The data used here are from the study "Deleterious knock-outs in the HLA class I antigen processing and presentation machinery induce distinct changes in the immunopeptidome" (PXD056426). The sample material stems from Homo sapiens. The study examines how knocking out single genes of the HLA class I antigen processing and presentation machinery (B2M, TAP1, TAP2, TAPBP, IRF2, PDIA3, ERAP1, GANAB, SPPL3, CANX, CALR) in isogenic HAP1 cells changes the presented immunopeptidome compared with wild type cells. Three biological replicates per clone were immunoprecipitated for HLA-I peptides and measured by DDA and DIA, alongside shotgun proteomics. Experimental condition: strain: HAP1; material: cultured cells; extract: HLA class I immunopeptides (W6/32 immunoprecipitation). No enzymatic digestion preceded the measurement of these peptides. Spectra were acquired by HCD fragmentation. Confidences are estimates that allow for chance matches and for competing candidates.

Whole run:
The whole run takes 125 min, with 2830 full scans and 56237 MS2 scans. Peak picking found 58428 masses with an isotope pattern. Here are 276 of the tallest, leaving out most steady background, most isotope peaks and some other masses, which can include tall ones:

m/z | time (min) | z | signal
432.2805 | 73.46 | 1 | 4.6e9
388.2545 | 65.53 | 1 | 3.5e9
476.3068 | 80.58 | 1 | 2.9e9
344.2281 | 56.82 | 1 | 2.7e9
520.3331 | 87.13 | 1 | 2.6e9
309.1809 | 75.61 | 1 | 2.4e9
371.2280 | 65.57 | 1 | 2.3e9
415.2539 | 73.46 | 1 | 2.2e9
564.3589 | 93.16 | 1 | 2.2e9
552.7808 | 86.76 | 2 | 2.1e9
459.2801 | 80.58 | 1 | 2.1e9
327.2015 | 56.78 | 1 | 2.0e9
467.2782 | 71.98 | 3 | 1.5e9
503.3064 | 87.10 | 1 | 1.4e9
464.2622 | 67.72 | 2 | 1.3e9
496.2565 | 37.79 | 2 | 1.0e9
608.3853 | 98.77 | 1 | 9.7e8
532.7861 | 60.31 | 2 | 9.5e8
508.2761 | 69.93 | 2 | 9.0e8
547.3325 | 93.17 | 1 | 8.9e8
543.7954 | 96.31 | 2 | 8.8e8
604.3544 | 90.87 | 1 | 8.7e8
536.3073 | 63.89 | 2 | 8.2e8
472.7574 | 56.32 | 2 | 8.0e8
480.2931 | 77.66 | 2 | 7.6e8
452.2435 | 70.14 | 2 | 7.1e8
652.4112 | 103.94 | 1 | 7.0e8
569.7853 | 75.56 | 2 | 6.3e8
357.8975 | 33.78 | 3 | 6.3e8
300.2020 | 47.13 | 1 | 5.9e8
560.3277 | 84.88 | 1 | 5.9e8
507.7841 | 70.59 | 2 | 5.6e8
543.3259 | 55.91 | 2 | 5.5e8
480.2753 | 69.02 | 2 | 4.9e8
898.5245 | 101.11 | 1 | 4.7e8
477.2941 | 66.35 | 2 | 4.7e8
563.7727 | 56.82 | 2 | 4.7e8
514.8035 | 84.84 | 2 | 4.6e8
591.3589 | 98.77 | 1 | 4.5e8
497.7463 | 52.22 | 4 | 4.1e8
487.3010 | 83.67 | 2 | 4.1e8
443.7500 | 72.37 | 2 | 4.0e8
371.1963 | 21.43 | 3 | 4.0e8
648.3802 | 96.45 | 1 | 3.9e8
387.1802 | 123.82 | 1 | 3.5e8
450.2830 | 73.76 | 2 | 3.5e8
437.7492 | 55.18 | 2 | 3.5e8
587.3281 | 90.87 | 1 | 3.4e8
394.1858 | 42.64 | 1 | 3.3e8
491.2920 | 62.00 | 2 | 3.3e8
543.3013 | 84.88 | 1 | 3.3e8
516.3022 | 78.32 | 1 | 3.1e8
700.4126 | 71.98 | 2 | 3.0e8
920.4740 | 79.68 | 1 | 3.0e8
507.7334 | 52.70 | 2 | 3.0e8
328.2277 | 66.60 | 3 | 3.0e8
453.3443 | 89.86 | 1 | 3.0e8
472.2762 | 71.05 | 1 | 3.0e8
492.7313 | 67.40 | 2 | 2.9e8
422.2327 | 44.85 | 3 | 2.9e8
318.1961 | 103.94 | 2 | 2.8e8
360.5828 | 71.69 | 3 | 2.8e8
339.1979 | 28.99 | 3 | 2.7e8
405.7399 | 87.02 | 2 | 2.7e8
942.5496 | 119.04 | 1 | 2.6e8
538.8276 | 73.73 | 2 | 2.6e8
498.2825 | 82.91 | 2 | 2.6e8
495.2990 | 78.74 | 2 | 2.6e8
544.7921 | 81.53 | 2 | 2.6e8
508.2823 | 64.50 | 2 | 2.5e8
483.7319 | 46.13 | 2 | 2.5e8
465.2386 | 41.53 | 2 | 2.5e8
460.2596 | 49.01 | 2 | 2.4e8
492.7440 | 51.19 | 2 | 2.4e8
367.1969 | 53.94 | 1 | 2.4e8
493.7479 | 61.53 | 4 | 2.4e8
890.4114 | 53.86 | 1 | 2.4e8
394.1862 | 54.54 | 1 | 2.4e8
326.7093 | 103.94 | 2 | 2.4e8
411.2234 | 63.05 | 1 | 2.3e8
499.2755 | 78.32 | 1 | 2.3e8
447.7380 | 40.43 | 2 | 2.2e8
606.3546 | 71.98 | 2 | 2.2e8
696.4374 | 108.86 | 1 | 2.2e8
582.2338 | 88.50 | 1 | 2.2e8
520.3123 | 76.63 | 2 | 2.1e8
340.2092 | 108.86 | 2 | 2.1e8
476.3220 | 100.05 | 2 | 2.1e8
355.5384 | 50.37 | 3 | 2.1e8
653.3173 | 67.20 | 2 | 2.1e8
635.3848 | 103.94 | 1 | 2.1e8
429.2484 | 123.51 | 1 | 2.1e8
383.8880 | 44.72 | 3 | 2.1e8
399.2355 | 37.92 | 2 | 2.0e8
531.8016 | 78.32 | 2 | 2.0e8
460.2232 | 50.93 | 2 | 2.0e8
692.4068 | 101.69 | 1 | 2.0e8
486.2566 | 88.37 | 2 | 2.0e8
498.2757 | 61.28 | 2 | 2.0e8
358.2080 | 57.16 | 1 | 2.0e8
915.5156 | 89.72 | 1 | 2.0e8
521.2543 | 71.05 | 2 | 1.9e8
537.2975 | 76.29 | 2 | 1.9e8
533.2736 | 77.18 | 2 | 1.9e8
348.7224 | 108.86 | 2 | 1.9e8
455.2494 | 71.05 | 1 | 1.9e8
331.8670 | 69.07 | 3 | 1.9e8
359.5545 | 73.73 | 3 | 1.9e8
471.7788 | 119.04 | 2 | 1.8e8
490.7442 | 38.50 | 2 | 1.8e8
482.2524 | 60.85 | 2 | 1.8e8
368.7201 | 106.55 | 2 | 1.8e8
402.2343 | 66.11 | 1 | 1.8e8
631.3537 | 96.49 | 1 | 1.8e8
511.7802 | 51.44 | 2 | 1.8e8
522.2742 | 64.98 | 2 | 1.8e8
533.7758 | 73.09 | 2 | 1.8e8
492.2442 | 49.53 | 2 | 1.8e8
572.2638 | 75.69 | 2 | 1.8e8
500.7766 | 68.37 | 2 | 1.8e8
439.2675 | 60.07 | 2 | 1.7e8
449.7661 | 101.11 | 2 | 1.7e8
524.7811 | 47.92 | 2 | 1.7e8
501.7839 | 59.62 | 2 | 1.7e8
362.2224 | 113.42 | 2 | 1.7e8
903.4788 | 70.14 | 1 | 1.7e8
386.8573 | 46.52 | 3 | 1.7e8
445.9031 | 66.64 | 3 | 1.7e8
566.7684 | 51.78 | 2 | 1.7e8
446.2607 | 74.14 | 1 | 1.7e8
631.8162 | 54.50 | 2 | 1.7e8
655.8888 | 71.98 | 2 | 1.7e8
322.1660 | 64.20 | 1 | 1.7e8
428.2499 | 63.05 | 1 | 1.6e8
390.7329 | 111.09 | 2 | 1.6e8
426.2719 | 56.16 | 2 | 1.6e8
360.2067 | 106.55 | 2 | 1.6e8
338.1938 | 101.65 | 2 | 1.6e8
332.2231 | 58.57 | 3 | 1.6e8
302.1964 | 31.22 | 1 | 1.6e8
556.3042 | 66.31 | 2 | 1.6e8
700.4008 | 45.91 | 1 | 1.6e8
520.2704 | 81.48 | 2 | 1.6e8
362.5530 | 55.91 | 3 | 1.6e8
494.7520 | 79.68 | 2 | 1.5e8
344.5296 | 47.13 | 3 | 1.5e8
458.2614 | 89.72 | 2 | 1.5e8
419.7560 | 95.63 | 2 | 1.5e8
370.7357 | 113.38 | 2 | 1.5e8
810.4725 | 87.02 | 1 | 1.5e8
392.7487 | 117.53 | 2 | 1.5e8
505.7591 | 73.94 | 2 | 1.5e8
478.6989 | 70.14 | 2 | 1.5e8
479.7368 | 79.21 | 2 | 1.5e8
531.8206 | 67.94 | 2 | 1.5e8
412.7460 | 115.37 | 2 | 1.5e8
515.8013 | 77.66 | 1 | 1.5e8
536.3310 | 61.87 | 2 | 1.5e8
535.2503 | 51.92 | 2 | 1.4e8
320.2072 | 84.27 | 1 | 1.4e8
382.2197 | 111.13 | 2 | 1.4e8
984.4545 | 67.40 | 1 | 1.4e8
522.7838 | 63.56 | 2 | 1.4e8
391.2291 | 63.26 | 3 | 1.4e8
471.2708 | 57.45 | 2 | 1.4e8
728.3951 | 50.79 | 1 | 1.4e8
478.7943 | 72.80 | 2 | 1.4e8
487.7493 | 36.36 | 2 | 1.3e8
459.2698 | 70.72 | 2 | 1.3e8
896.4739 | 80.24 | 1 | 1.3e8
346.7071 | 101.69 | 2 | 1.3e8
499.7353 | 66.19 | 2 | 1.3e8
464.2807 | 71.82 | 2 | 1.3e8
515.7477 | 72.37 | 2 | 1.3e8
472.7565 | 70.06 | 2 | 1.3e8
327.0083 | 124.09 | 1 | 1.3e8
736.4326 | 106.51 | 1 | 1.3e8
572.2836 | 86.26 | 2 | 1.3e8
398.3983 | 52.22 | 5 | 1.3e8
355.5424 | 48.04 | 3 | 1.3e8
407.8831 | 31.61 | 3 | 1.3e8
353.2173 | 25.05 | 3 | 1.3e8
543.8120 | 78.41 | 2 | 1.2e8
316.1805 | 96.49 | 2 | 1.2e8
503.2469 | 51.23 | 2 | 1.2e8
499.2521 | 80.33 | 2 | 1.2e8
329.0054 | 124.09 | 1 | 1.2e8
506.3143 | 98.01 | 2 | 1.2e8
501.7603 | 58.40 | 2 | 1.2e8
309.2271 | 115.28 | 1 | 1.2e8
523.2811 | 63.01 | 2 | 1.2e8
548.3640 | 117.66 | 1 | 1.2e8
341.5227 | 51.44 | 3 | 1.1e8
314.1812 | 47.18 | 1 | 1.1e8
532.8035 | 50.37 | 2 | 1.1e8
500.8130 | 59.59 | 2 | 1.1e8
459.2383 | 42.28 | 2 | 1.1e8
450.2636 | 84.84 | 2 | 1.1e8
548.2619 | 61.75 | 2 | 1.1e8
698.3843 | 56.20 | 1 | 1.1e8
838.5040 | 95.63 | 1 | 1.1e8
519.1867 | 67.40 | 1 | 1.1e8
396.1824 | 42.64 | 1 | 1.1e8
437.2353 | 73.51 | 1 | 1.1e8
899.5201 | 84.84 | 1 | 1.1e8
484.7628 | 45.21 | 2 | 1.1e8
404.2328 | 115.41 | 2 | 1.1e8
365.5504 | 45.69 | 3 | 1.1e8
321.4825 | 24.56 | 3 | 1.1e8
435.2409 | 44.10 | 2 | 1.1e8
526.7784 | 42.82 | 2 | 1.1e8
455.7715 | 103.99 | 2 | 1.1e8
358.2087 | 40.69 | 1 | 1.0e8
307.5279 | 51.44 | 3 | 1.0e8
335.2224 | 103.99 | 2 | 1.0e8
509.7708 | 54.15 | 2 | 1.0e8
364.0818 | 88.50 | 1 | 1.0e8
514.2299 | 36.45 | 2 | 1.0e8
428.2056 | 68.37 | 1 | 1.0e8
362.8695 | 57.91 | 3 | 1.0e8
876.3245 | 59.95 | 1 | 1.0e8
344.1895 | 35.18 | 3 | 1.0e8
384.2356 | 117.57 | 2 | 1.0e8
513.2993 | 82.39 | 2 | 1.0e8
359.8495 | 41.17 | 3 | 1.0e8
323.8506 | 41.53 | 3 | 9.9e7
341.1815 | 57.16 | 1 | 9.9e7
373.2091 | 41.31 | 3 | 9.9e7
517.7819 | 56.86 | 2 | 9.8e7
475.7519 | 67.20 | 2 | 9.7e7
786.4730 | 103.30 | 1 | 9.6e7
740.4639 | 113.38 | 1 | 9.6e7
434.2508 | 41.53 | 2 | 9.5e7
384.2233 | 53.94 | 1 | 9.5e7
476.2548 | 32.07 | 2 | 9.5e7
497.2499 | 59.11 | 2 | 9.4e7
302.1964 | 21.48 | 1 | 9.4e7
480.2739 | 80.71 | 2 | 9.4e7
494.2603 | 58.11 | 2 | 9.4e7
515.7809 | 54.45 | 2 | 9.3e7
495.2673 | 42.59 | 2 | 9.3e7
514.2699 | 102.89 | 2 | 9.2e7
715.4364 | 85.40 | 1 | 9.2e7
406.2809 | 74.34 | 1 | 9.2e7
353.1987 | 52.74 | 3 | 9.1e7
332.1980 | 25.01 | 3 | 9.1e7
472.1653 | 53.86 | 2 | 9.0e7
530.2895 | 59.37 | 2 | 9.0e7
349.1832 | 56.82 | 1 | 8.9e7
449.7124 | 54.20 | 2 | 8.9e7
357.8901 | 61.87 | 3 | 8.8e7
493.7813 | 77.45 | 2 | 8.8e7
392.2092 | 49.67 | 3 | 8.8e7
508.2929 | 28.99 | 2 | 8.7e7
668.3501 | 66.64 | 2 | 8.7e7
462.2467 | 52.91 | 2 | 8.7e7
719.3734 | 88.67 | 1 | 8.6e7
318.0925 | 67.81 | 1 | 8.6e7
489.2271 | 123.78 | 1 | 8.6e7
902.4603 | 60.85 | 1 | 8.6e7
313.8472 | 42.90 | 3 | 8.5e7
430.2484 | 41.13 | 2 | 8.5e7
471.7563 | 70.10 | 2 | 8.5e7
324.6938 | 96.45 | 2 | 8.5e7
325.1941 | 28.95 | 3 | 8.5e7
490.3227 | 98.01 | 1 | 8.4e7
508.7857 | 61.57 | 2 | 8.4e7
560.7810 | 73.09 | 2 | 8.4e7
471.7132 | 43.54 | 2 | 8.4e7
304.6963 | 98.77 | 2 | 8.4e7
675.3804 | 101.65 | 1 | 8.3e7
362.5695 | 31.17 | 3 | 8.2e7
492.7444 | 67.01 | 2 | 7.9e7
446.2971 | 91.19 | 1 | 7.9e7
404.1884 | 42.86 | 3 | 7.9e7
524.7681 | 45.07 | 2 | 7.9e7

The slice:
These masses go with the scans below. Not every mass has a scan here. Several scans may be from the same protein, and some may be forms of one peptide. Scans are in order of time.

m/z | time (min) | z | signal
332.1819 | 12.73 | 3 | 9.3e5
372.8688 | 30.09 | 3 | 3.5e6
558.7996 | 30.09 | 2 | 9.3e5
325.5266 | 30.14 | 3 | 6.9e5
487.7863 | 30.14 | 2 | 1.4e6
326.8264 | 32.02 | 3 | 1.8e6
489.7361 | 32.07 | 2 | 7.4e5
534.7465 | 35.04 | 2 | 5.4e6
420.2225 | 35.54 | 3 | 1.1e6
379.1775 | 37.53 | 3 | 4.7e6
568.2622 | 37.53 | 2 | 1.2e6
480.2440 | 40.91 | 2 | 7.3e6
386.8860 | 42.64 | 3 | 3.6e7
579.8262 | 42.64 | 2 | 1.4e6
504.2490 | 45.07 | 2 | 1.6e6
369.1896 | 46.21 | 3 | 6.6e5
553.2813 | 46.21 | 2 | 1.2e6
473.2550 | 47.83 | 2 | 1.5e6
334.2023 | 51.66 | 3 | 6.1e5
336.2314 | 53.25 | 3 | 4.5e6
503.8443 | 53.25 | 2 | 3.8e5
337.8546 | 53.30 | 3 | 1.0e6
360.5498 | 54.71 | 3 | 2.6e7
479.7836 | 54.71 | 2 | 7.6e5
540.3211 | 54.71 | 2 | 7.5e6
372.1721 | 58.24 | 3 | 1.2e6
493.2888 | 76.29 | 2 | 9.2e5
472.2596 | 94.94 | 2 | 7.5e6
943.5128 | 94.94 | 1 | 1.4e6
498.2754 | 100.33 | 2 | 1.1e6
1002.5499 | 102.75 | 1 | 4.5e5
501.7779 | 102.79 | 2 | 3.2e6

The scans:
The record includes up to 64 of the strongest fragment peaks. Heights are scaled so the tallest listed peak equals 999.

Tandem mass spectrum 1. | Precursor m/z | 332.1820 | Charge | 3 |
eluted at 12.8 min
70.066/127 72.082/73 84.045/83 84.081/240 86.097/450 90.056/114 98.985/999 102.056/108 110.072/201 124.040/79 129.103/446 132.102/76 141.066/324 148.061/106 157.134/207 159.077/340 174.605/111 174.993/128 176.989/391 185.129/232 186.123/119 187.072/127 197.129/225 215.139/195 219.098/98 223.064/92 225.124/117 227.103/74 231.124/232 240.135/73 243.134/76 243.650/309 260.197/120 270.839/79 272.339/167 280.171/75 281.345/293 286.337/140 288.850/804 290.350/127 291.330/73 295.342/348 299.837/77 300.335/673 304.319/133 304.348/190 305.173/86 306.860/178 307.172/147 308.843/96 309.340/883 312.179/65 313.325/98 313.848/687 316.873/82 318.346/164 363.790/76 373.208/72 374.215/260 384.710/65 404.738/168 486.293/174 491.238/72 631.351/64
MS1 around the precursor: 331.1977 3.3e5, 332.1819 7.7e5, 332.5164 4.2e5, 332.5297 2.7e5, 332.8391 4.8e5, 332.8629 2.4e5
Matched peaks:
immonium L/I 86.097
a2 159.077
y4^2 243.650
immonium K-NH3 84.081
immonium H 110.072
y4 486.293
y7^2 404.738
b2 187.072
immonium P 70.066
y2 260.197
immonium E 102.056
immonium E-H2O 84.045
y1 132.102
b5-H2O 491.238
y5^2 312.179
Candidates, best first:
1. GEGKHPEKL | 0.98
Source protein: AP2-associated protein kinase 1 (AAK1, Q2M2I8)

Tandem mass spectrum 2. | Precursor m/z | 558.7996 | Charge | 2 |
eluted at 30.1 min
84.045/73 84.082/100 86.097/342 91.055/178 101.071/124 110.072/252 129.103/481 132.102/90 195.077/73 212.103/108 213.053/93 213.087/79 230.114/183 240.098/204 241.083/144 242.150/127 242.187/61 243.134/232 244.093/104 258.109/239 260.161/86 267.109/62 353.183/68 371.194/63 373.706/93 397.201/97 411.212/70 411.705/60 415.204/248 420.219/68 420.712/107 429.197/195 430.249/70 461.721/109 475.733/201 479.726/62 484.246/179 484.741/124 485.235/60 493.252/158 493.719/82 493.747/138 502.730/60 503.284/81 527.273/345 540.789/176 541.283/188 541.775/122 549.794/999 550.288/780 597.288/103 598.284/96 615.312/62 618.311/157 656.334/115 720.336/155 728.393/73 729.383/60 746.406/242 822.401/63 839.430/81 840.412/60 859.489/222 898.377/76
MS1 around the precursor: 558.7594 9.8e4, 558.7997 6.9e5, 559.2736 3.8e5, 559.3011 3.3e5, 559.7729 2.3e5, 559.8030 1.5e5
Matched peaks:
precursor-H2O^2 549.794
precursor-NH3^2 550.288
immonium L/I 86.097
y6 746.406
b2 258.109
y2-NH3 243.134
y7 859.489
b2-H2O 240.098
a2 230.114
b8-H2O^2 484.246
b8^2 493.252
y5 618.311
b2-NH3 241.083
y2-H2O 242.150
a1 101.071
b8-NH3^2 484.741
b7-NH3^2 420.712
int. DQ 244.093
b5-NH3 597.288
immonium K-NH3 84.082
y6^2 373.706
y1 132.102
y2 260.161
b7-H2O 839.430
y4 503.284
immonium E-H2O 84.045
y6-H2O 728.393
y7^2 430.249
b3-H2O 353.183
b7-H2O^2 420.219
b3 371.194
int. IK 242.187
y6-NH3 729.383
b7-NH3 840.412
Candidates, best first:
1. QEIKDKDQL | 0.99
Source protein: Spindle assembly abnormal protein 6 homolog (SASS6, Q6UVJ0)

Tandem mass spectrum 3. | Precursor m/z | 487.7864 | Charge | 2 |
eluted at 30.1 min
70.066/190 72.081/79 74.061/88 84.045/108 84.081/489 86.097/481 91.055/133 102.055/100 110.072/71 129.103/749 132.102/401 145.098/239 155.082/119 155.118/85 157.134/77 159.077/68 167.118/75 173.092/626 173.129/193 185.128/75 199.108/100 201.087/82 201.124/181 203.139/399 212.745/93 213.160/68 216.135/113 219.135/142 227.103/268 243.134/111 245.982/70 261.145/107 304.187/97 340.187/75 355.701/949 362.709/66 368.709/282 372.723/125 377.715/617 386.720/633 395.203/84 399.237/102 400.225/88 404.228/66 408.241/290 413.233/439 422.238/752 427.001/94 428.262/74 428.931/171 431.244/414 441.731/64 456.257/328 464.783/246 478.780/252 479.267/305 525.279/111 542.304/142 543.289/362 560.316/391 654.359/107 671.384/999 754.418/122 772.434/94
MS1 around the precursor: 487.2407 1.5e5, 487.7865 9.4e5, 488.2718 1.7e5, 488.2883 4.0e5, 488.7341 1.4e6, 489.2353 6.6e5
Matched peaks:
b6 671.384
b8^2 422.238
b7^2 386.720
int. TA 173.092
b7-H2O^2 377.715
immonium K-NH3 84.081
immonium L/I 86.097
b8-H2O^2 413.233
y1 132.102
y2 203.139
b5 543.289
b4 456.257
precursor-NH3^2 479.267
precursor-H2O^2 478.780
int. TA-CO 145.098
b7-H2O 754.418
int. TA-H2O 155.082
int. SK 216.135
b5-H2O 525.279
immonium E-H2O 84.045
b6-NH3 654.359
immonium E 102.055
y3 304.187
b7 772.434
immonium T 74.061
int. EA 201.087
immonium V 72.081
y2-H2O 185.128
a4 428.262
Candidates, best first:
1. REAVSKTAL | 0.99
Source protein: RE1-silencing transcription factor (REST, Q13127)

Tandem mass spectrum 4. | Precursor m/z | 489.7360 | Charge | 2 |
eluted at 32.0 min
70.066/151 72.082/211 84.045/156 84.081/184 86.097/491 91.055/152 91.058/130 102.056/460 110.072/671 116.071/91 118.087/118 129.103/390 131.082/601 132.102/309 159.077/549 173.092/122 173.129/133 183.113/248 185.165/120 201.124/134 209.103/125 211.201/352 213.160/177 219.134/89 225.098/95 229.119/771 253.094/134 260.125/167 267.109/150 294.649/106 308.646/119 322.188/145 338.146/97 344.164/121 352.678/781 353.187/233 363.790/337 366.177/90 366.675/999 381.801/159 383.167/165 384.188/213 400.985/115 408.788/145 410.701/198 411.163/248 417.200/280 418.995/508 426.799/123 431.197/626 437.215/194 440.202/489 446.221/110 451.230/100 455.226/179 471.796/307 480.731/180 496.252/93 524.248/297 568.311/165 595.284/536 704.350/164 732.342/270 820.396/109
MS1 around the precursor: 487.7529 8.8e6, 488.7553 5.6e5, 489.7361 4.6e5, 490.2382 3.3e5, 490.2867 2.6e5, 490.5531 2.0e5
Matched peaks:
b7^2 366.675
y2-H2O 229.119
immonium H 110.072
b8^2 431.197
a2 131.082
b2 159.077
b6 595.284
immonium L/I 86.097
immonium E 102.056
b5 524.248
b7 732.342
b4 411.163
y6^2 353.187
y3 384.188
immonium V 72.082
y7^2 410.701
y4-H2O 437.215
precursor-H2O^2 480.731
y4 455.226
y5 568.311
a4 383.167
a7 704.350
immonium E-H2O 84.045
int. HE 267.109
int. HLA 322.188
int. DH 253.094
int. AH 209.103
y1 118.087
y8^2 446.221
y7 820.396
int. LAHE 451.230
int. AHE 338.146
int. DH-CO 225.098
a5 496.252
y3-H2O 366.177
Candidates, best first:
1. SADHLAHEV | 0.99
Source protein: Phosphoacetylglucosamine mutase (PGM3, O95394)

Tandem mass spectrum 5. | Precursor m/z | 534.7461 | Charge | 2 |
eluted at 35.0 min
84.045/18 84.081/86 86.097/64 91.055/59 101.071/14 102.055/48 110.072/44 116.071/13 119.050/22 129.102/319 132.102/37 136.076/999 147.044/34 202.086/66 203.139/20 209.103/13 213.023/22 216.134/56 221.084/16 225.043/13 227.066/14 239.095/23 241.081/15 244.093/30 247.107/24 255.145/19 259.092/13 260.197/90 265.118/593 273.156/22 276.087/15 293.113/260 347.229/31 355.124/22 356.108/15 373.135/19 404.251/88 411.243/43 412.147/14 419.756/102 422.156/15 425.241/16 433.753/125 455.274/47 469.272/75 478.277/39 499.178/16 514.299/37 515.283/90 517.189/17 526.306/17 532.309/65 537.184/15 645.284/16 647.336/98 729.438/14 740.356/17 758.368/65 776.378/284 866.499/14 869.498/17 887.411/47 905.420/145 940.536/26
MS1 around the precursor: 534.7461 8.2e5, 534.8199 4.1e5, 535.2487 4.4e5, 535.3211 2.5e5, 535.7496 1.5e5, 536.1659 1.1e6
Matched peaks:
immonium Y 136.076
a2 265.118
y7 776.378
b2 293.113
y8 905.420
y6 647.336
y2 260.197
y5-NH3 515.283
y4 404.251
immonium K-NH3 84.081
y7-H2O 758.368
y5 532.309
immonium L/I 86.097
int. SK 216.134
immonium E 102.055
y8-H2O 887.411
y1 132.102
y5-H2O 514.299
y3 347.229
int. DQ 244.093
int. GSK 273.156
int. EDQ-H2O 355.124
int. GSK-H2O 255.145
int. EDQ 373.135
immonium E-H2O 84.045
b3 422.156
b4 537.184
int. EE-H2O 241.081
immonium Q 101.071
int. EE 259.092
Candidates, best first:
1. YEEDQGSKL | 0.99
Source protein: HIG1 domain family member 1A, mitochondrial (HIGD1A, Q9Y241)
Likely also present: KAIRPYHAL (2+, m/z 534.82): y2 203.139, b6 729.438, b7 866.499, y7 869.498, y8 940.536

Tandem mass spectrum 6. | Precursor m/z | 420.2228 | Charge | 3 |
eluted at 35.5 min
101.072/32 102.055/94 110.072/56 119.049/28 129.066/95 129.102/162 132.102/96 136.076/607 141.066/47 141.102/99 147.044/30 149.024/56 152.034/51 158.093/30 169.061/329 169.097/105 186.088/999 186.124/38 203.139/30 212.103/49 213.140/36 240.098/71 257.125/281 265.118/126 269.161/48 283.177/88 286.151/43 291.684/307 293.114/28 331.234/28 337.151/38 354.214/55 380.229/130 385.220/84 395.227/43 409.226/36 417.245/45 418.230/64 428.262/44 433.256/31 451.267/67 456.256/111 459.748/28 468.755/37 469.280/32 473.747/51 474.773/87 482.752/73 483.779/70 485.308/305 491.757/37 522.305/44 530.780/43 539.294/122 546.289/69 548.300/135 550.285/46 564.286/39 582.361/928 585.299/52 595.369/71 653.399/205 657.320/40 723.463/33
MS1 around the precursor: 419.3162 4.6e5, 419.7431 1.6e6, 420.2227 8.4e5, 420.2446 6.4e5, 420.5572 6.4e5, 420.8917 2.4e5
Matched peaks:
immonium Y 136.076
y9^2 548.300
a2 265.118
y9-H2O^2 539.294
y1 132.102
immonium E 102.055
y8-H2O^2 474.773
y5 595.369
y8^2 483.779
immonium H 110.072
y2 269.161
b9^2 564.286
y6 723.463
b2 293.114
Candidates, best first:
1. YEENKARVHL | 0.99
Source protein: Phytanoyl-CoA dioxygenase, peroxisomal (PHYH, O14832)

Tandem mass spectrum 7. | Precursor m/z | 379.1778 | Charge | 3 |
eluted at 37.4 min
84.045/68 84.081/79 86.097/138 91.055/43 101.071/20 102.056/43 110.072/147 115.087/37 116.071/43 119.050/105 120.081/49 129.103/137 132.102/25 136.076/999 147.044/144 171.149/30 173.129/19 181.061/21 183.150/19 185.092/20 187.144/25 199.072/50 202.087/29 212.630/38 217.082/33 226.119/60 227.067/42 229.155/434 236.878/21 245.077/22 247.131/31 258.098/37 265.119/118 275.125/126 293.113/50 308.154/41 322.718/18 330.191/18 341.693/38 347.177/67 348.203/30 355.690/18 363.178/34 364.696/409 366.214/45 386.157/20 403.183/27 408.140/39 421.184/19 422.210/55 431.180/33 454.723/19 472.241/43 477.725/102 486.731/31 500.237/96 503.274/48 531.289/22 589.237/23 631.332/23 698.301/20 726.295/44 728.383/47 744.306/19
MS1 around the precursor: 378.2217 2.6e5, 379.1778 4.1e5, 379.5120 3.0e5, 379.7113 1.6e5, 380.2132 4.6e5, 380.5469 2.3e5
Matched peaks:
immonium Y 136.076
y2 229.155
y6^2 364.696
immonium H 110.072
immonium L/I 86.097
int. HH 275.125
a2 265.119
y8-H2O^2 477.725
int. PQHH 500.237
immonium E-H2O 84.045
int. PQ 226.119
y7^2 422.210
b2 293.113
y4 503.274
y6 728.383
y3 366.214
immonium E 102.056
int. ED-H2O 227.067
b3 408.140
int. PQH 363.178
int. ED-CO 217.082
y8^2 486.731
int. HH-CO 247.131
y3-H2O 348.203
int. QHH 403.183
y1 132.102
y5 631.332
int. ED 245.077
immonium Q 101.071
Candidates, best first:
1. YEDPQHHPL | 0.99
Source protein: DDB1- and CUL4-associated factor 7 (DCAF7, P61962)

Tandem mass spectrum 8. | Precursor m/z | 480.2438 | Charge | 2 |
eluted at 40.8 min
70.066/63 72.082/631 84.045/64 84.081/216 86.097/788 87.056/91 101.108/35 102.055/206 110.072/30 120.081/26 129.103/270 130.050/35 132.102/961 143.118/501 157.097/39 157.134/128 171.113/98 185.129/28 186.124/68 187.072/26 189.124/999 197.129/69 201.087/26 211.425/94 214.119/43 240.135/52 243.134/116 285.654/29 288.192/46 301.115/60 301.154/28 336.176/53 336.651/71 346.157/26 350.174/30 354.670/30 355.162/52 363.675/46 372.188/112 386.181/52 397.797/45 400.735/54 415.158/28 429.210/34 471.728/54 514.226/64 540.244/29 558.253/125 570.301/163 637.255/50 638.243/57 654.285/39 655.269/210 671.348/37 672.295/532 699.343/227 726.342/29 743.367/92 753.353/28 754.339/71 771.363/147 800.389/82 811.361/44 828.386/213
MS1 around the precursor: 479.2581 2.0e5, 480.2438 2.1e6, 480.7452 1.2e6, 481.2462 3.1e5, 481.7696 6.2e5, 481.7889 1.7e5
Matched peaks:
y2 189.124
y1 132.102
immonium L/I 86.097
immonium V 72.082
b6 672.295
int. VG-CO 129.103
immonium K-NH3 84.081
b8 828.386
b6-NH3 655.269
immonium E 102.055
b7 771.363
b5 558.253
b3 372.188
y2-H2O 171.113
a7 743.367
immonium N 87.056
a8 800.389
b7-NH3 754.339
b6^2 336.651
int. NV-CO 186.124
immonium E-H2O 84.045
int. ENG 301.115
precursor-NH3^2 471.728
b2-H2O 240.135
b3-NH3 355.162
y3 288.192
b8-NH3 811.361
int. NV 214.119
int. VG 157.097
b6-H2O 654.285
a1 101.108
b4 429.210
b5-H2O 540.244
int. NGEN 415.158
b7-H2O 753.353
int. GE 187.072
Candidates, best first:
1. KENGENVGL | 0.99
Source protein: Spindle assembly abnormal protein 6 homolog (SASS6, Q6UVJ0)

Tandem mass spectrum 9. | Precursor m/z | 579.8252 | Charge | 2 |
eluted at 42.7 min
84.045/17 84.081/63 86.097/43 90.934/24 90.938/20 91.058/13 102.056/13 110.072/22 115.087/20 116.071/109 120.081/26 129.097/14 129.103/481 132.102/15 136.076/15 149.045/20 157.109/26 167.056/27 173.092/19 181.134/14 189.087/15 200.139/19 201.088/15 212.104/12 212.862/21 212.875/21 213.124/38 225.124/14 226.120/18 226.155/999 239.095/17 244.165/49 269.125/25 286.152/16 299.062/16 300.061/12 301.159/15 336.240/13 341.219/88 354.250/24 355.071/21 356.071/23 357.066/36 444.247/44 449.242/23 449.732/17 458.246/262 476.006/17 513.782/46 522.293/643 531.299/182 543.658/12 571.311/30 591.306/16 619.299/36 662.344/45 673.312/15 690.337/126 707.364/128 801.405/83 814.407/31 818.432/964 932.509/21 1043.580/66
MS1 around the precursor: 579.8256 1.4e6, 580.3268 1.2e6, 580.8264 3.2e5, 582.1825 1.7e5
Matched peaks:
y2-H2O 226.155
b6 818.432
b8^2 522.293
b7^2 458.246
b5 690.337
y1 116.071
y3 341.219
b6-NH3 801.405
b8 1043.580
immonium K-NH3 84.081
y2 244.165
b8-NH3^2 513.782
a5 662.344
b4 619.299
precursor-NH3^2 571.311
immonium F 120.081
b2-NH3 269.125
int. KPK 354.250
b7-H2O^2 449.242
int. AK 200.139
b7-NH3^2 449.732
immonium E-H2O 84.045
a4 591.306
b2 286.152
b5-NH3 673.312
immonium E 102.056
Candidates, best first:
1. REFWAKPKP | 0.99
Source protein: HIG1 domain family member 1A, mitochondrial (HIGD1A, Q9Y241)

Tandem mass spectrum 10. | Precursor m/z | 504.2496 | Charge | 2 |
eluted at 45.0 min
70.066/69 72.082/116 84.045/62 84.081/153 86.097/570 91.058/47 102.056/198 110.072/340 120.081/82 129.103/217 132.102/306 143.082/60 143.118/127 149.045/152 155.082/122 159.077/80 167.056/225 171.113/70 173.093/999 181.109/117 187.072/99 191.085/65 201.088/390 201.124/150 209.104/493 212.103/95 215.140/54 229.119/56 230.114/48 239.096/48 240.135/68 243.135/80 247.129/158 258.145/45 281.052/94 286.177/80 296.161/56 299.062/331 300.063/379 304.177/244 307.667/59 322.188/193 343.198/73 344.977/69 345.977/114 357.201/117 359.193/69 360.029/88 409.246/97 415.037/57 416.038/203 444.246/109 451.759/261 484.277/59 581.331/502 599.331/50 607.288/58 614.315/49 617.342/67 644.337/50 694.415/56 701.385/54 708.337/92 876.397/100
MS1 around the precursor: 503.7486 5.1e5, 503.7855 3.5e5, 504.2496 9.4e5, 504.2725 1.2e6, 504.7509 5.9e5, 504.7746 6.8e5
Matched peaks:
immonium L/I 86.097
y1 132.102
immonium E 102.056
y2 247.129
immonium K-NH3 84.081
immonium V 72.082
b4 444.246
b8 876.397
b2-H2O 240.135
immonium E-H2O 84.045
y2-H2O 229.119
b6-H2O 614.315
b2 258.145
Candidates, best first:
1. KESVSTEDL | 0.95
Source protein: RE1-silencing transcription factor (REST, Q13127)

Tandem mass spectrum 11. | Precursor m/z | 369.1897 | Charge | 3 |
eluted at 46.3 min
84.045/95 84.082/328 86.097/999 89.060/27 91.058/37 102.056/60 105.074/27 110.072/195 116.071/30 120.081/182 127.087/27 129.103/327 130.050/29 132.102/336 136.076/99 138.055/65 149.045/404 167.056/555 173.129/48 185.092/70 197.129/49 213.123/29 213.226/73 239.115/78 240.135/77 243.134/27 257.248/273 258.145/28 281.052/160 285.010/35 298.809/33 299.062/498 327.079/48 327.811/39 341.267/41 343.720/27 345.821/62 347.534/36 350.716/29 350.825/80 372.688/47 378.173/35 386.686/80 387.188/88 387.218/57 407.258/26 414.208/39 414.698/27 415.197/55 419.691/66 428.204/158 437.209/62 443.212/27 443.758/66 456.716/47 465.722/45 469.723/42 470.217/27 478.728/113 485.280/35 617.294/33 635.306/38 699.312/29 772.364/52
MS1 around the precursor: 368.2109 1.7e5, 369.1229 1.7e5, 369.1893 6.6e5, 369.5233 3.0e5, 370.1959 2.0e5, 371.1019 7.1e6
Matched peaks:
immonium L/I 86.097
y1 132.102
immonium K-NH3 84.082
immonium H 110.072
immonium F 120.081
b7-H2O^2 428.204
b8-H2O^2 478.728
immonium E-H2O 84.045
b3 387.188
b6^2 386.686
b2-H2O 240.135
b3-H2O^2 185.092
b7^2 437.209
immonium E 102.056
b6 772.364
b5 635.306
b6-NH3^2 378.173
b5-H2O 617.294
b2 258.145
Candidates, best first:
1. KEEFTHTTL | 0.99
Source protein: H(+)/Cl(-) exchange transporter 3 (CLCN3, P51790)

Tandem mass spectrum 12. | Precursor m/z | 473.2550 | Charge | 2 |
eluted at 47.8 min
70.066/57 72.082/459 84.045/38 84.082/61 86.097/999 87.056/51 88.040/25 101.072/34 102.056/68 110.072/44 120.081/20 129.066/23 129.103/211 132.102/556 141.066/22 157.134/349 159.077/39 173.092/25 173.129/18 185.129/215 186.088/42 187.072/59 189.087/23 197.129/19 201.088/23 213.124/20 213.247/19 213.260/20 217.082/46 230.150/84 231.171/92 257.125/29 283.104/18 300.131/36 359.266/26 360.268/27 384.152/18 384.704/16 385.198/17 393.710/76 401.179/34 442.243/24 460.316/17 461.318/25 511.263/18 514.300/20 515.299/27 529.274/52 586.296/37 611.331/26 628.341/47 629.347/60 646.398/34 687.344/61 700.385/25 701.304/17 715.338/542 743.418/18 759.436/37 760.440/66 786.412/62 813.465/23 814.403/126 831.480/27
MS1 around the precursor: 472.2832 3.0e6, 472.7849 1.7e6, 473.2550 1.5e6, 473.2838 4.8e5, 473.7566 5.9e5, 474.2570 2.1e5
Matched peaks:
immonium L/I 86.097
y1 132.102
b7 715.338
immonium V 72.082
b8 814.403
y2 231.171
immonium E 102.056
a8 786.412
a7 687.344
b2 187.072
int. SE 217.082
a2 159.077
immonium E-H2O 84.045
y7 759.436
b6 586.296
b4 442.243
int. SE-CO 189.087
Candidates, best first:
1. GEVRGSEVL | 0.90
Source protein: Polycomb protein SCMH1 (SCMH1, Q96GD3)

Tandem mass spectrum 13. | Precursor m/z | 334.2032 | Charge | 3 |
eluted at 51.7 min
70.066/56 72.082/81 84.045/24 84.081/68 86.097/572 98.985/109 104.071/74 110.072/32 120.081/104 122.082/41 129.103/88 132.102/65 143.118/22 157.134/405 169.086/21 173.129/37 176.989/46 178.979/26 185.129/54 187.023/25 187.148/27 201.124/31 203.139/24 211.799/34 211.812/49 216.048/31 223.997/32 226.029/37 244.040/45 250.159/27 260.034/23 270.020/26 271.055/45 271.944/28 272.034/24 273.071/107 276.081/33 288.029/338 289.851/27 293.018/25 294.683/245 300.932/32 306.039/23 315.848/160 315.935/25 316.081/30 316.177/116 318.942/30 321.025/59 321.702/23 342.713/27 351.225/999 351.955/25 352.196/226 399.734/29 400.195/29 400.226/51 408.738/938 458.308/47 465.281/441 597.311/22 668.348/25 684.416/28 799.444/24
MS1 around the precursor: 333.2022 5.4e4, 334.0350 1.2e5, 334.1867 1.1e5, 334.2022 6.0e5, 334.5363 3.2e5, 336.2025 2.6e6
Matched peaks:
y6^2 351.225
y7^2 408.738
immonium L/I 86.097
y8^2 465.281
a2 157.134
immonium V 72.082
y1 132.102
b2 185.129
y7-NH3^2 400.226
y4 458.308
b7^2 399.734
y6-NH3 684.416
y6-NH3^2 342.713
y7-NH3 799.444
y2 203.139
Candidates, best first:
1. ALDSRVRAL | 0.99
Source protein: Poly(A) RNA polymerase, mitochondrial (MTPAP, Q9NVV4)

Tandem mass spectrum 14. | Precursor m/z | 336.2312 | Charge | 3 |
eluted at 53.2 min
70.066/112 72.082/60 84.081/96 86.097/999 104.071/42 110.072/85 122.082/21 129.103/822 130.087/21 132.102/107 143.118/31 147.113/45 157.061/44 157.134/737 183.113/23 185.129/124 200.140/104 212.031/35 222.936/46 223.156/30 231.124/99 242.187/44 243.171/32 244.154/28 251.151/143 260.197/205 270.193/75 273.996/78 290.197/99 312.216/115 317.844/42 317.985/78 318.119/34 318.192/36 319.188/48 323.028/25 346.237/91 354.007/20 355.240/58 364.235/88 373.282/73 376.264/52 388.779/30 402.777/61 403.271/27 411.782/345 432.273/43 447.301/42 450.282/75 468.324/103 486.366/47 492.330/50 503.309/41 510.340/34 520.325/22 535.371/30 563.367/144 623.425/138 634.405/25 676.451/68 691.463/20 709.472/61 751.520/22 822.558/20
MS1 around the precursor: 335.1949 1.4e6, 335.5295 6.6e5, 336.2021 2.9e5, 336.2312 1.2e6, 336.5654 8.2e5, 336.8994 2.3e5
Matched peaks:
immonium L/I 86.097
a2 157.134
y7^2 411.782
y2 260.197
int. HL 251.151
y5 623.425
b2 185.129
y5^2 312.216
y1 132.102
int. AK 200.140
y8^2 468.324
immonium K-NH3 84.081
int. HLI 364.235
immonium H 110.072
int. LAKH 450.282
y3 373.282
y6^2 376.264
int. KHLI 492.330
y4 486.366
y2-H2O 242.187
b5-H2O 503.309
y2-NH3 243.171
int. HL-CO 223.156
y7-NH3^2 403.271
b6 634.405
y6 751.520
y7 822.558
Candidates, best first:
1. ALAKHLIKI | 0.95
Source protein: EH domain-containing protein 4 (EHD4, Q9H223)

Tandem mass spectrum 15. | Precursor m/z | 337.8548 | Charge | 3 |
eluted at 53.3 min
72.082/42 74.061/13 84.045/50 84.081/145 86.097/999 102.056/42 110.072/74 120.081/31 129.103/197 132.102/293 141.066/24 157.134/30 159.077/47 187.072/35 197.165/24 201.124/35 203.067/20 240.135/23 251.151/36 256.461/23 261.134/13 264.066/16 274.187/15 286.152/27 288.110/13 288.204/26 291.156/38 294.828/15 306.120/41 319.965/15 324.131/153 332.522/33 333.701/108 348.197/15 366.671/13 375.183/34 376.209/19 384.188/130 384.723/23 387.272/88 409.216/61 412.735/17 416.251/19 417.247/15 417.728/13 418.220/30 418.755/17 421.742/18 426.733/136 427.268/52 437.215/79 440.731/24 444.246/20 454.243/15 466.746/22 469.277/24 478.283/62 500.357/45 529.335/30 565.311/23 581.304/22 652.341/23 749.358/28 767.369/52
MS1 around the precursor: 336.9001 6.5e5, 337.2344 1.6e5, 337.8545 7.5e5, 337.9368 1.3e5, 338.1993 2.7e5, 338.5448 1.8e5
Matched peaks:
immonium L/I 86.097
y1 132.102
b3 324.131
immonium K-NH3 84.081
b7^2 384.188
b4 437.215
immonium H 110.072
b7 767.369
immonium E-H2O 84.045
a2 159.077
immonium E 102.056
b3-H2O 306.120
int. HL 251.151
b2 187.072
b7-H2O^2 375.183
b7-H2O 749.358
b8^2 440.731
b5 565.311
b6 652.341
int. SD 203.067
int. LKSD 444.246
Candidates, best first:
1. GEHLKSDLL | 0.99
Source protein: Myosin-10 (MYH10, P35580)

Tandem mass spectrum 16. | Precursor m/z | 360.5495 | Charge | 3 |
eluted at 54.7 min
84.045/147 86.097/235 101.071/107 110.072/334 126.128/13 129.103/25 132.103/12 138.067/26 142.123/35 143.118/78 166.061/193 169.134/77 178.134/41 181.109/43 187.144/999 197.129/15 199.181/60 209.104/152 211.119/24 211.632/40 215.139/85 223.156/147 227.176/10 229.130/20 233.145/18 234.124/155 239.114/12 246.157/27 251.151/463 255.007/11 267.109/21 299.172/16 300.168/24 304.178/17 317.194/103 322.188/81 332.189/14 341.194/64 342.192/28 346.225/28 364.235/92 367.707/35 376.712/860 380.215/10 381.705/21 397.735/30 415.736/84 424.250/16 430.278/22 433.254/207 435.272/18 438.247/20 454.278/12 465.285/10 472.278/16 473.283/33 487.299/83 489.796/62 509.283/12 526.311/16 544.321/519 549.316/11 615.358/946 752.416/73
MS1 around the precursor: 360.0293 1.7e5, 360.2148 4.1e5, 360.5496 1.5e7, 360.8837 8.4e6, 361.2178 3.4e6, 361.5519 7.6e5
Matched peaks:
a2 187.144
y7 615.358
y8^2 376.712
y6 544.321
int. LH 251.151
immonium H 110.072
immonium L/I 86.097
y9^2 433.254
int. HA 209.104
int. LH-CO 223.156
y3 317.194
int. LLH 364.235
b2 215.139
y5 487.299
int. LHA 322.188
y8 752.416
y10^2 489.796
int. LL-CO 199.181
int. HA-CO 181.109
y2 246.157
y3-NH3 300.168
y4 430.278
y2-NH3 229.130
b4^2 233.145
int. LLHA 435.272
int. AGGL 299.172
b2-H2O 197.129
int. LL 227.176
b4 465.285
Candidates, best first:
1. TLLHAGGLARA | 0.99
Source protein: Protein ELFN1 (ELFN1, P0C7U0)

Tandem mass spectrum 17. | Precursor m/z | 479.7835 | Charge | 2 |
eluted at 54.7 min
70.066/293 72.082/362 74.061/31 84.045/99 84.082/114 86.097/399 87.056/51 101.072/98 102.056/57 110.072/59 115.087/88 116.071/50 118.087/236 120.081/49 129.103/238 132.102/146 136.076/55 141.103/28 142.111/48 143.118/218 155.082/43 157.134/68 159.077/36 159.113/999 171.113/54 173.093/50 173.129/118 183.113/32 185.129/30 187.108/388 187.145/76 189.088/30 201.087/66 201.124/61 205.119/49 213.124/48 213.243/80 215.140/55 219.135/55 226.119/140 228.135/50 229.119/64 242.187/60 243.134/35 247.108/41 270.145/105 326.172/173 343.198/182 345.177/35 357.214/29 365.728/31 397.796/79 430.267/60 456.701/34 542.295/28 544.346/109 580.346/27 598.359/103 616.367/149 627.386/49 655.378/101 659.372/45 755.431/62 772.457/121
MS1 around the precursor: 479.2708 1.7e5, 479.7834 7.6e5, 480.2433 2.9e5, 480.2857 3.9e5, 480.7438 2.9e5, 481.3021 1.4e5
Matched peaks:
a2 159.113
immonium L/I 86.097
b2 187.108
immonium V 72.082
immonium P 70.066
y1 118.087
y3 343.198
y3-NH3 326.172
b6 616.367
int. PQ 226.119
y7 772.457
immonium K-NH3 84.082
b6-H2O 598.359
immonium Q-NH3 84.045
immonium Q 101.072
y2-NH3 229.119
y7-NH3 755.431
int. LK 242.187
int. LKST 430.267
y2-H2O 228.135
y6 659.372
immonium T 74.061
int. ST 189.088
b7^2 357.214
Candidates, best first:
1. SVLKSTPQV | 0.99
Source protein: Uridine-cytidine kinase-like 1 (UCKL1, Q9NWZ5)

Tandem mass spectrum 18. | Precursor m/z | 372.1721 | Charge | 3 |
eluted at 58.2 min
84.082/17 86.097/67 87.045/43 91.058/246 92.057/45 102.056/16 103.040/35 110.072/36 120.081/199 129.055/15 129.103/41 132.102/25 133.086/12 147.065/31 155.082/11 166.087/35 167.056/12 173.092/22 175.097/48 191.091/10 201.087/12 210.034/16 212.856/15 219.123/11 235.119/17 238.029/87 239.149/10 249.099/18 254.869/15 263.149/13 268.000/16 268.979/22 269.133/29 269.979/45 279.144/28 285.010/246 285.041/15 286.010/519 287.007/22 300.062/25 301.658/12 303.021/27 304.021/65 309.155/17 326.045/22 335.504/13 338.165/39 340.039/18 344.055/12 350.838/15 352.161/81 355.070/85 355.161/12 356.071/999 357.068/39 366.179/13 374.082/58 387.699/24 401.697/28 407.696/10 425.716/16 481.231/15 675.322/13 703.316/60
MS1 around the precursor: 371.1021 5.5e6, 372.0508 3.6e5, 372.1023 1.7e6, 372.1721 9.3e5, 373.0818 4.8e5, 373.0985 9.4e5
Matched peaks:
immonium F 120.081
b6^2 352.161
immonium L/I 86.097
b6 703.316
immonium H 110.072
y1 166.087
b7^2 401.697
a2 173.092
immonium E 102.056
precursor-CH4SO^3 350.838
a6 675.322
b2 201.087
Candidates, best first:
1. AEHLDHVM[+15.9949]F | 0.90
Source protein: Phosphoacetylglucosamine mutase (PGM3, O95394)

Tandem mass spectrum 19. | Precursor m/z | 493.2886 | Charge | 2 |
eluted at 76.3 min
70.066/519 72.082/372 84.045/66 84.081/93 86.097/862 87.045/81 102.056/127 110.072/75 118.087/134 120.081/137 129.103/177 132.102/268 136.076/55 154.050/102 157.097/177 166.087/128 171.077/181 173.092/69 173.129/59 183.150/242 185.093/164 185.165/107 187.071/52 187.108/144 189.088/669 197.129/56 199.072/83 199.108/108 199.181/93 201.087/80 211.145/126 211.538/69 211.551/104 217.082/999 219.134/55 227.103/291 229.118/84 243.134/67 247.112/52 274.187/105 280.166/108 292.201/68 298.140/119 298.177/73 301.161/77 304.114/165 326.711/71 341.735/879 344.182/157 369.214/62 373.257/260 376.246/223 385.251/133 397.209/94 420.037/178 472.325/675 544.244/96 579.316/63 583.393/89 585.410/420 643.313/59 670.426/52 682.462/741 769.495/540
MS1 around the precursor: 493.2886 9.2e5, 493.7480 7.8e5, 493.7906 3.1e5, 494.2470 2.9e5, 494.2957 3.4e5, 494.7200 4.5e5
Matched peaks:
b2 217.082
y6^2 341.735
immonium L/I 86.097
y6 682.462
y4 472.325
a2 189.088
y7 769.495
immonium P 70.066
y5 585.410
y1 132.102
int. PL-CO 183.150
y7-H2O^2 376.246
int. SP-CO 157.097
b3 304.114
int. SP 185.093
y7^2 385.251
immonium E 102.056
int. PL 211.145
int. SPL-H2O 280.166
b2-H2O 199.072
int. SPL 298.177
immonium E-H2O 84.045
Candidates, best first:
1. SESPLLARI | 0.98
Source protein: NUAK family SNF1-like kinase 1 (NUAK1, O60285)

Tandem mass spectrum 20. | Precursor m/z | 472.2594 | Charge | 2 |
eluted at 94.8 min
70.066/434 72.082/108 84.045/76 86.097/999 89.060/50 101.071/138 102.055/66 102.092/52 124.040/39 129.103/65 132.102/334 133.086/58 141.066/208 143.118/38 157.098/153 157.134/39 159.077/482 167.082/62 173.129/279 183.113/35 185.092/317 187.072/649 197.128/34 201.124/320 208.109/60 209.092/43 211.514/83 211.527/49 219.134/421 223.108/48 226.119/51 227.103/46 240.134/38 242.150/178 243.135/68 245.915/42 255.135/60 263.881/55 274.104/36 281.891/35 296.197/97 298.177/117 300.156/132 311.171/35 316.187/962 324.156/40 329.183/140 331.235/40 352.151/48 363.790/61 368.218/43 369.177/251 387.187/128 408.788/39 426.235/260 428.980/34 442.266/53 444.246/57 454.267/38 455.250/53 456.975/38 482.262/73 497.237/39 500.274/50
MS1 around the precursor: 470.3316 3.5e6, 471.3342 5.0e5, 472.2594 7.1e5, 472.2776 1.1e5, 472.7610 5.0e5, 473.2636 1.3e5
Matched peaks:
immonium L/I 86.097
y3 316.187
b2 187.072
a2 159.077
immonium P 70.066
y2 219.134
y1 132.102
y2-H2O 201.124
int. PS 185.092
y4-H2O 426.235
b4-H2O 369.177
int. IQ 242.150
int. PS-CO 157.098
int. SIQ 329.183
immonium Q 101.071
b3 300.156
b4 387.187
y3-H2O 298.177
immonium E-H2O 84.045
b5-H2O 482.262
int. EL 243.135
immonium E 102.055
int. PS-H2O 167.082
y4 444.246
int. LSIQ 442.266
int. QP 226.119
b5 500.274
int. SIQ-H2O 311.171
Candidates, best first:
1. GELSIQPSL | 0.99
Source protein: Glycogen synthase kinase-3 alpha (GSK3A, P49840)

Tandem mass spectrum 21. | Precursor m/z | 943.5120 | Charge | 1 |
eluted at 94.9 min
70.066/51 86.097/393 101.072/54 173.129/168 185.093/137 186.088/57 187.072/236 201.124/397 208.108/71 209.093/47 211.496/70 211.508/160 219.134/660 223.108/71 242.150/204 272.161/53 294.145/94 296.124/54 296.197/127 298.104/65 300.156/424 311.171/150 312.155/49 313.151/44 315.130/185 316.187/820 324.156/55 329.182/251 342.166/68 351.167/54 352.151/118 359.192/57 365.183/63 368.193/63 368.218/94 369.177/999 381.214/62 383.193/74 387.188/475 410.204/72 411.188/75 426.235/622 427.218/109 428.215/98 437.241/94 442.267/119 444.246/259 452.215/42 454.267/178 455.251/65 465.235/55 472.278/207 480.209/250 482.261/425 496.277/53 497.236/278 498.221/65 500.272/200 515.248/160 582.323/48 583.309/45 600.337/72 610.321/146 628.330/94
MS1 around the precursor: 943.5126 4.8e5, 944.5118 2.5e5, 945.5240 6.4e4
The same neutral mass as scan 20, at another charge and at about the same time. Shared peaks include that scan's b2, b3, b4, b5, y2, y3 and y4.
Matched peaks:
b4-H2O 369.177
y3 316.187
y2 219.134
y4-H2O 426.235
b4 387.188
b5-H2O 482.261
b3 300.156
y2-H2O 201.124
immonium L/I 86.097
y4 444.246
int. SIQ 329.182
b2 187.072
a5 472.278
int. IQ 242.150
b5 500.272
int. SIQ-H2O 311.171
b6-H2O 610.321
int. PS 185.093
int. LSIQ 442.267
y4-NH3 427.218
b6 628.330
a6 600.337
a4 359.192
immonium Q 101.072
a3 272.161
immonium P 70.066
int. QPS 313.151
Candidates, best first:
1. GELSIQPSL | 0.99
Source protein: Glycogen synthase kinase-3 alpha (GSK3A, P49840)

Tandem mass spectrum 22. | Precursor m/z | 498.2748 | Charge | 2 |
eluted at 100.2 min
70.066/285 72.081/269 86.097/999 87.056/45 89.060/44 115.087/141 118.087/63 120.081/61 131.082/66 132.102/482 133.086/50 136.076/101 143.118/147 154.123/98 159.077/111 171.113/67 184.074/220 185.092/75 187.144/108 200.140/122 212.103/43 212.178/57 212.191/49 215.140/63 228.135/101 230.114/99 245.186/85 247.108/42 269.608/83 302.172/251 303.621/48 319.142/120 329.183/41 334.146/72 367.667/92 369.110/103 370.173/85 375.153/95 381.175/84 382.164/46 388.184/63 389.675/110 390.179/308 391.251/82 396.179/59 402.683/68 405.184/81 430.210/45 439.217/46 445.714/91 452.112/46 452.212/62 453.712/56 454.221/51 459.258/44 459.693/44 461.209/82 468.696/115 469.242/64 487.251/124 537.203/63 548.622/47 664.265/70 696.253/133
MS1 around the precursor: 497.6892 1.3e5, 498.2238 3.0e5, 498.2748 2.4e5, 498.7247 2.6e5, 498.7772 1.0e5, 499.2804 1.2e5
Matched peaks:
immonium L/I 86.097
y1 132.102
immonium V 72.081
b5 487.251
b2 159.077
immonium Y 136.076
y2 245.186
b4-H2O 370.173
a2 131.082
b5-H2O 469.242
b4 388.184
a5 459.258
int. TQV 329.183
Candidates, best first:
1. SATQVYTIL | 0.85
2. anything else | 0.15
Source protein: E3 ubiquitin-protein ligase RNF13 (RNF13, O43567)

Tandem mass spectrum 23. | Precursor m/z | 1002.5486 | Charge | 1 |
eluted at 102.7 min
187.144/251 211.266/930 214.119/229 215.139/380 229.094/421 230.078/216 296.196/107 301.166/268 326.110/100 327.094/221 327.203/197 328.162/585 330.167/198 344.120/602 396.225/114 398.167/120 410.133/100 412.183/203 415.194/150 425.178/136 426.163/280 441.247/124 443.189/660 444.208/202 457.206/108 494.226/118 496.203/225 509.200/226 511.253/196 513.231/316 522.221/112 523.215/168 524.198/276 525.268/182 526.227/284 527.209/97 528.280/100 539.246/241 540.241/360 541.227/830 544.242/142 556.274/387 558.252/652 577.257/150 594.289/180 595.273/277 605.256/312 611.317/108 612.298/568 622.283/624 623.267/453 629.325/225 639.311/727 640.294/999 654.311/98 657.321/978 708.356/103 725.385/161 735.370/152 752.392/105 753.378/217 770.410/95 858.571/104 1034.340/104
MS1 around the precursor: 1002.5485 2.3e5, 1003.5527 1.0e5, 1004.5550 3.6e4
Matched peaks:
b6-NH3 640.294
b6 657.321
b5-NH3 541.227
b6-H2O 639.311
int. DNNV 443.189
b5 558.252
int. DNN 344.120
int. NNV 328.162
b2 215.139
b5-H2O 540.241
a2 187.144
a6 629.325
b7-NH3 753.378
b4 444.208
b3 330.167
int. NVL 327.203
int. NNVL 441.247
int. LDNN 457.206
b7-H2O 752.392
b7 770.410
Candidates, best first:
1. TLDNNVLTL | 0.98
Source protein: Phytanoyl-CoA dioxygenase, peroxisomal (PHYH, O14832)

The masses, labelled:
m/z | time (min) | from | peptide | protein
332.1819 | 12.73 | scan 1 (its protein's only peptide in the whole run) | GEGKHPEKL | AAK1 (rests on one peptide)
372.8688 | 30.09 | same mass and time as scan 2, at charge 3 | QEIKDKDQL | SASS6
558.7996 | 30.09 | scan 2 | QEIKDKDQL | SASS6
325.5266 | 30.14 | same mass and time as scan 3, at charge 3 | REAVSKTAL | REST
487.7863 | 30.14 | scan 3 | REAVSKTAL | REST
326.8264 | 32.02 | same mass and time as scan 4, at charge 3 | SADHLAHEV | PGM3
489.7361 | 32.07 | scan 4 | SADHLAHEV | PGM3
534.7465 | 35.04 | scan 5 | YEEDQGSKL | HIGD1A
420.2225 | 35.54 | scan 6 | YEENKARVHL | PHYH
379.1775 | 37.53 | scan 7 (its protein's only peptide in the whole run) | YEDPQHHPL | DCAF7 (rests on one peptide)
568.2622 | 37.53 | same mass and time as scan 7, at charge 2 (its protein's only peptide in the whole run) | YEDPQHHPL | DCAF7 (rests on one peptide)
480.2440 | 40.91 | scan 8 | KENGENVGL | SASS6
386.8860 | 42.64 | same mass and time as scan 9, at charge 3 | REFWAKPKP | HIGD1A
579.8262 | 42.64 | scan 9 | REFWAKPKP | HIGD1A
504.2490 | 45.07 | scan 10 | KESVSTEDL | REST
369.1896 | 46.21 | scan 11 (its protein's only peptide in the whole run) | KEEFTHTTL | CLCN3 (rests on one peptide)
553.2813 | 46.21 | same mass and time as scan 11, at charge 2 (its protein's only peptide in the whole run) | KEEFTHTTL | CLCN3 (rests on one peptide)
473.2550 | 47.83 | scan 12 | GEVRGSEVL | SCMH1
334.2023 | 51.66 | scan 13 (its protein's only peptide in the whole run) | ALDSRVRAL | MTPAP (rests on one peptide)
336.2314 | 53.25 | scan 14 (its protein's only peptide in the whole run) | ALAKHLIKI | EHD4 (rests on one peptide)
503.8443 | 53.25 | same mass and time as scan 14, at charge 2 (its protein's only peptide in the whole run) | ALAKHLIKI | EHD4 (rests on one peptide)
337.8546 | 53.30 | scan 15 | GEHLKSDLL | MYH10
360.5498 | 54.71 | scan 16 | TLLHAGGLARA | ELFN1
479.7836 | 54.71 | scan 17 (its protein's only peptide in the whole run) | SVLKSTPQV | UCKL1 (rests on one peptide)
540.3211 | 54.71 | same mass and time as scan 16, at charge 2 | TLLHAGGLARA | ELFN1
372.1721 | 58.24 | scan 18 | AEHLDHVM[+15.9949]F | PGM3
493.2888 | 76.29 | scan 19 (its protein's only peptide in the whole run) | SESPLLARI | NUAK1 (rests on one peptide)
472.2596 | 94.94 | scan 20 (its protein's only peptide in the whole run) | GELSIQPSL | GSK3A (rests on one peptide)
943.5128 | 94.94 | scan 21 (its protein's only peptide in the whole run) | GELSIQPSL | GSK3A (rests on one peptide)
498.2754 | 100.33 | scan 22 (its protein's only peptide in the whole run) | SATQVYTIL | RNF13 (rests on one peptide)
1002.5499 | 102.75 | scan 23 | TLDNNVLTL | PHYH
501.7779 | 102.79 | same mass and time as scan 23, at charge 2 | TLDNNVLTL | PHYH

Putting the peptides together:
- Scans 2 and 8: 2 peptides of Spindle assembly abnormal protein 6 homolog (SASS6, Q6UVJ0). These scans cover residues 329-337 and 589-597 of its 657 residues.
- Scans 3 and 10: 2 peptides of RE1-silencing transcription factor (REST, Q13127). These scans cover residues 852-860 and 982-990 of its 1097 residues.
- Scans 4 and 18: 2 peptides of Phosphoacetylglucosamine mutase (PGM3, O95394). These scans cover residues 32-40 and 515-523 of its 542 residues.
- Scans 5 and 9: 2 peptides of HIG1 domain family member 1A, mitochondrial (HIGD1A, Q9Y241). These scans cover residues 12-20 and 85-93 of its 93 residues.
- Scans 6 and 23: 2 peptides of Phytanoyl-CoA dioxygenase, peroxisomal (PHYH, O14832). These scans cover residues 47-55 and 239-248 of its 338 residues.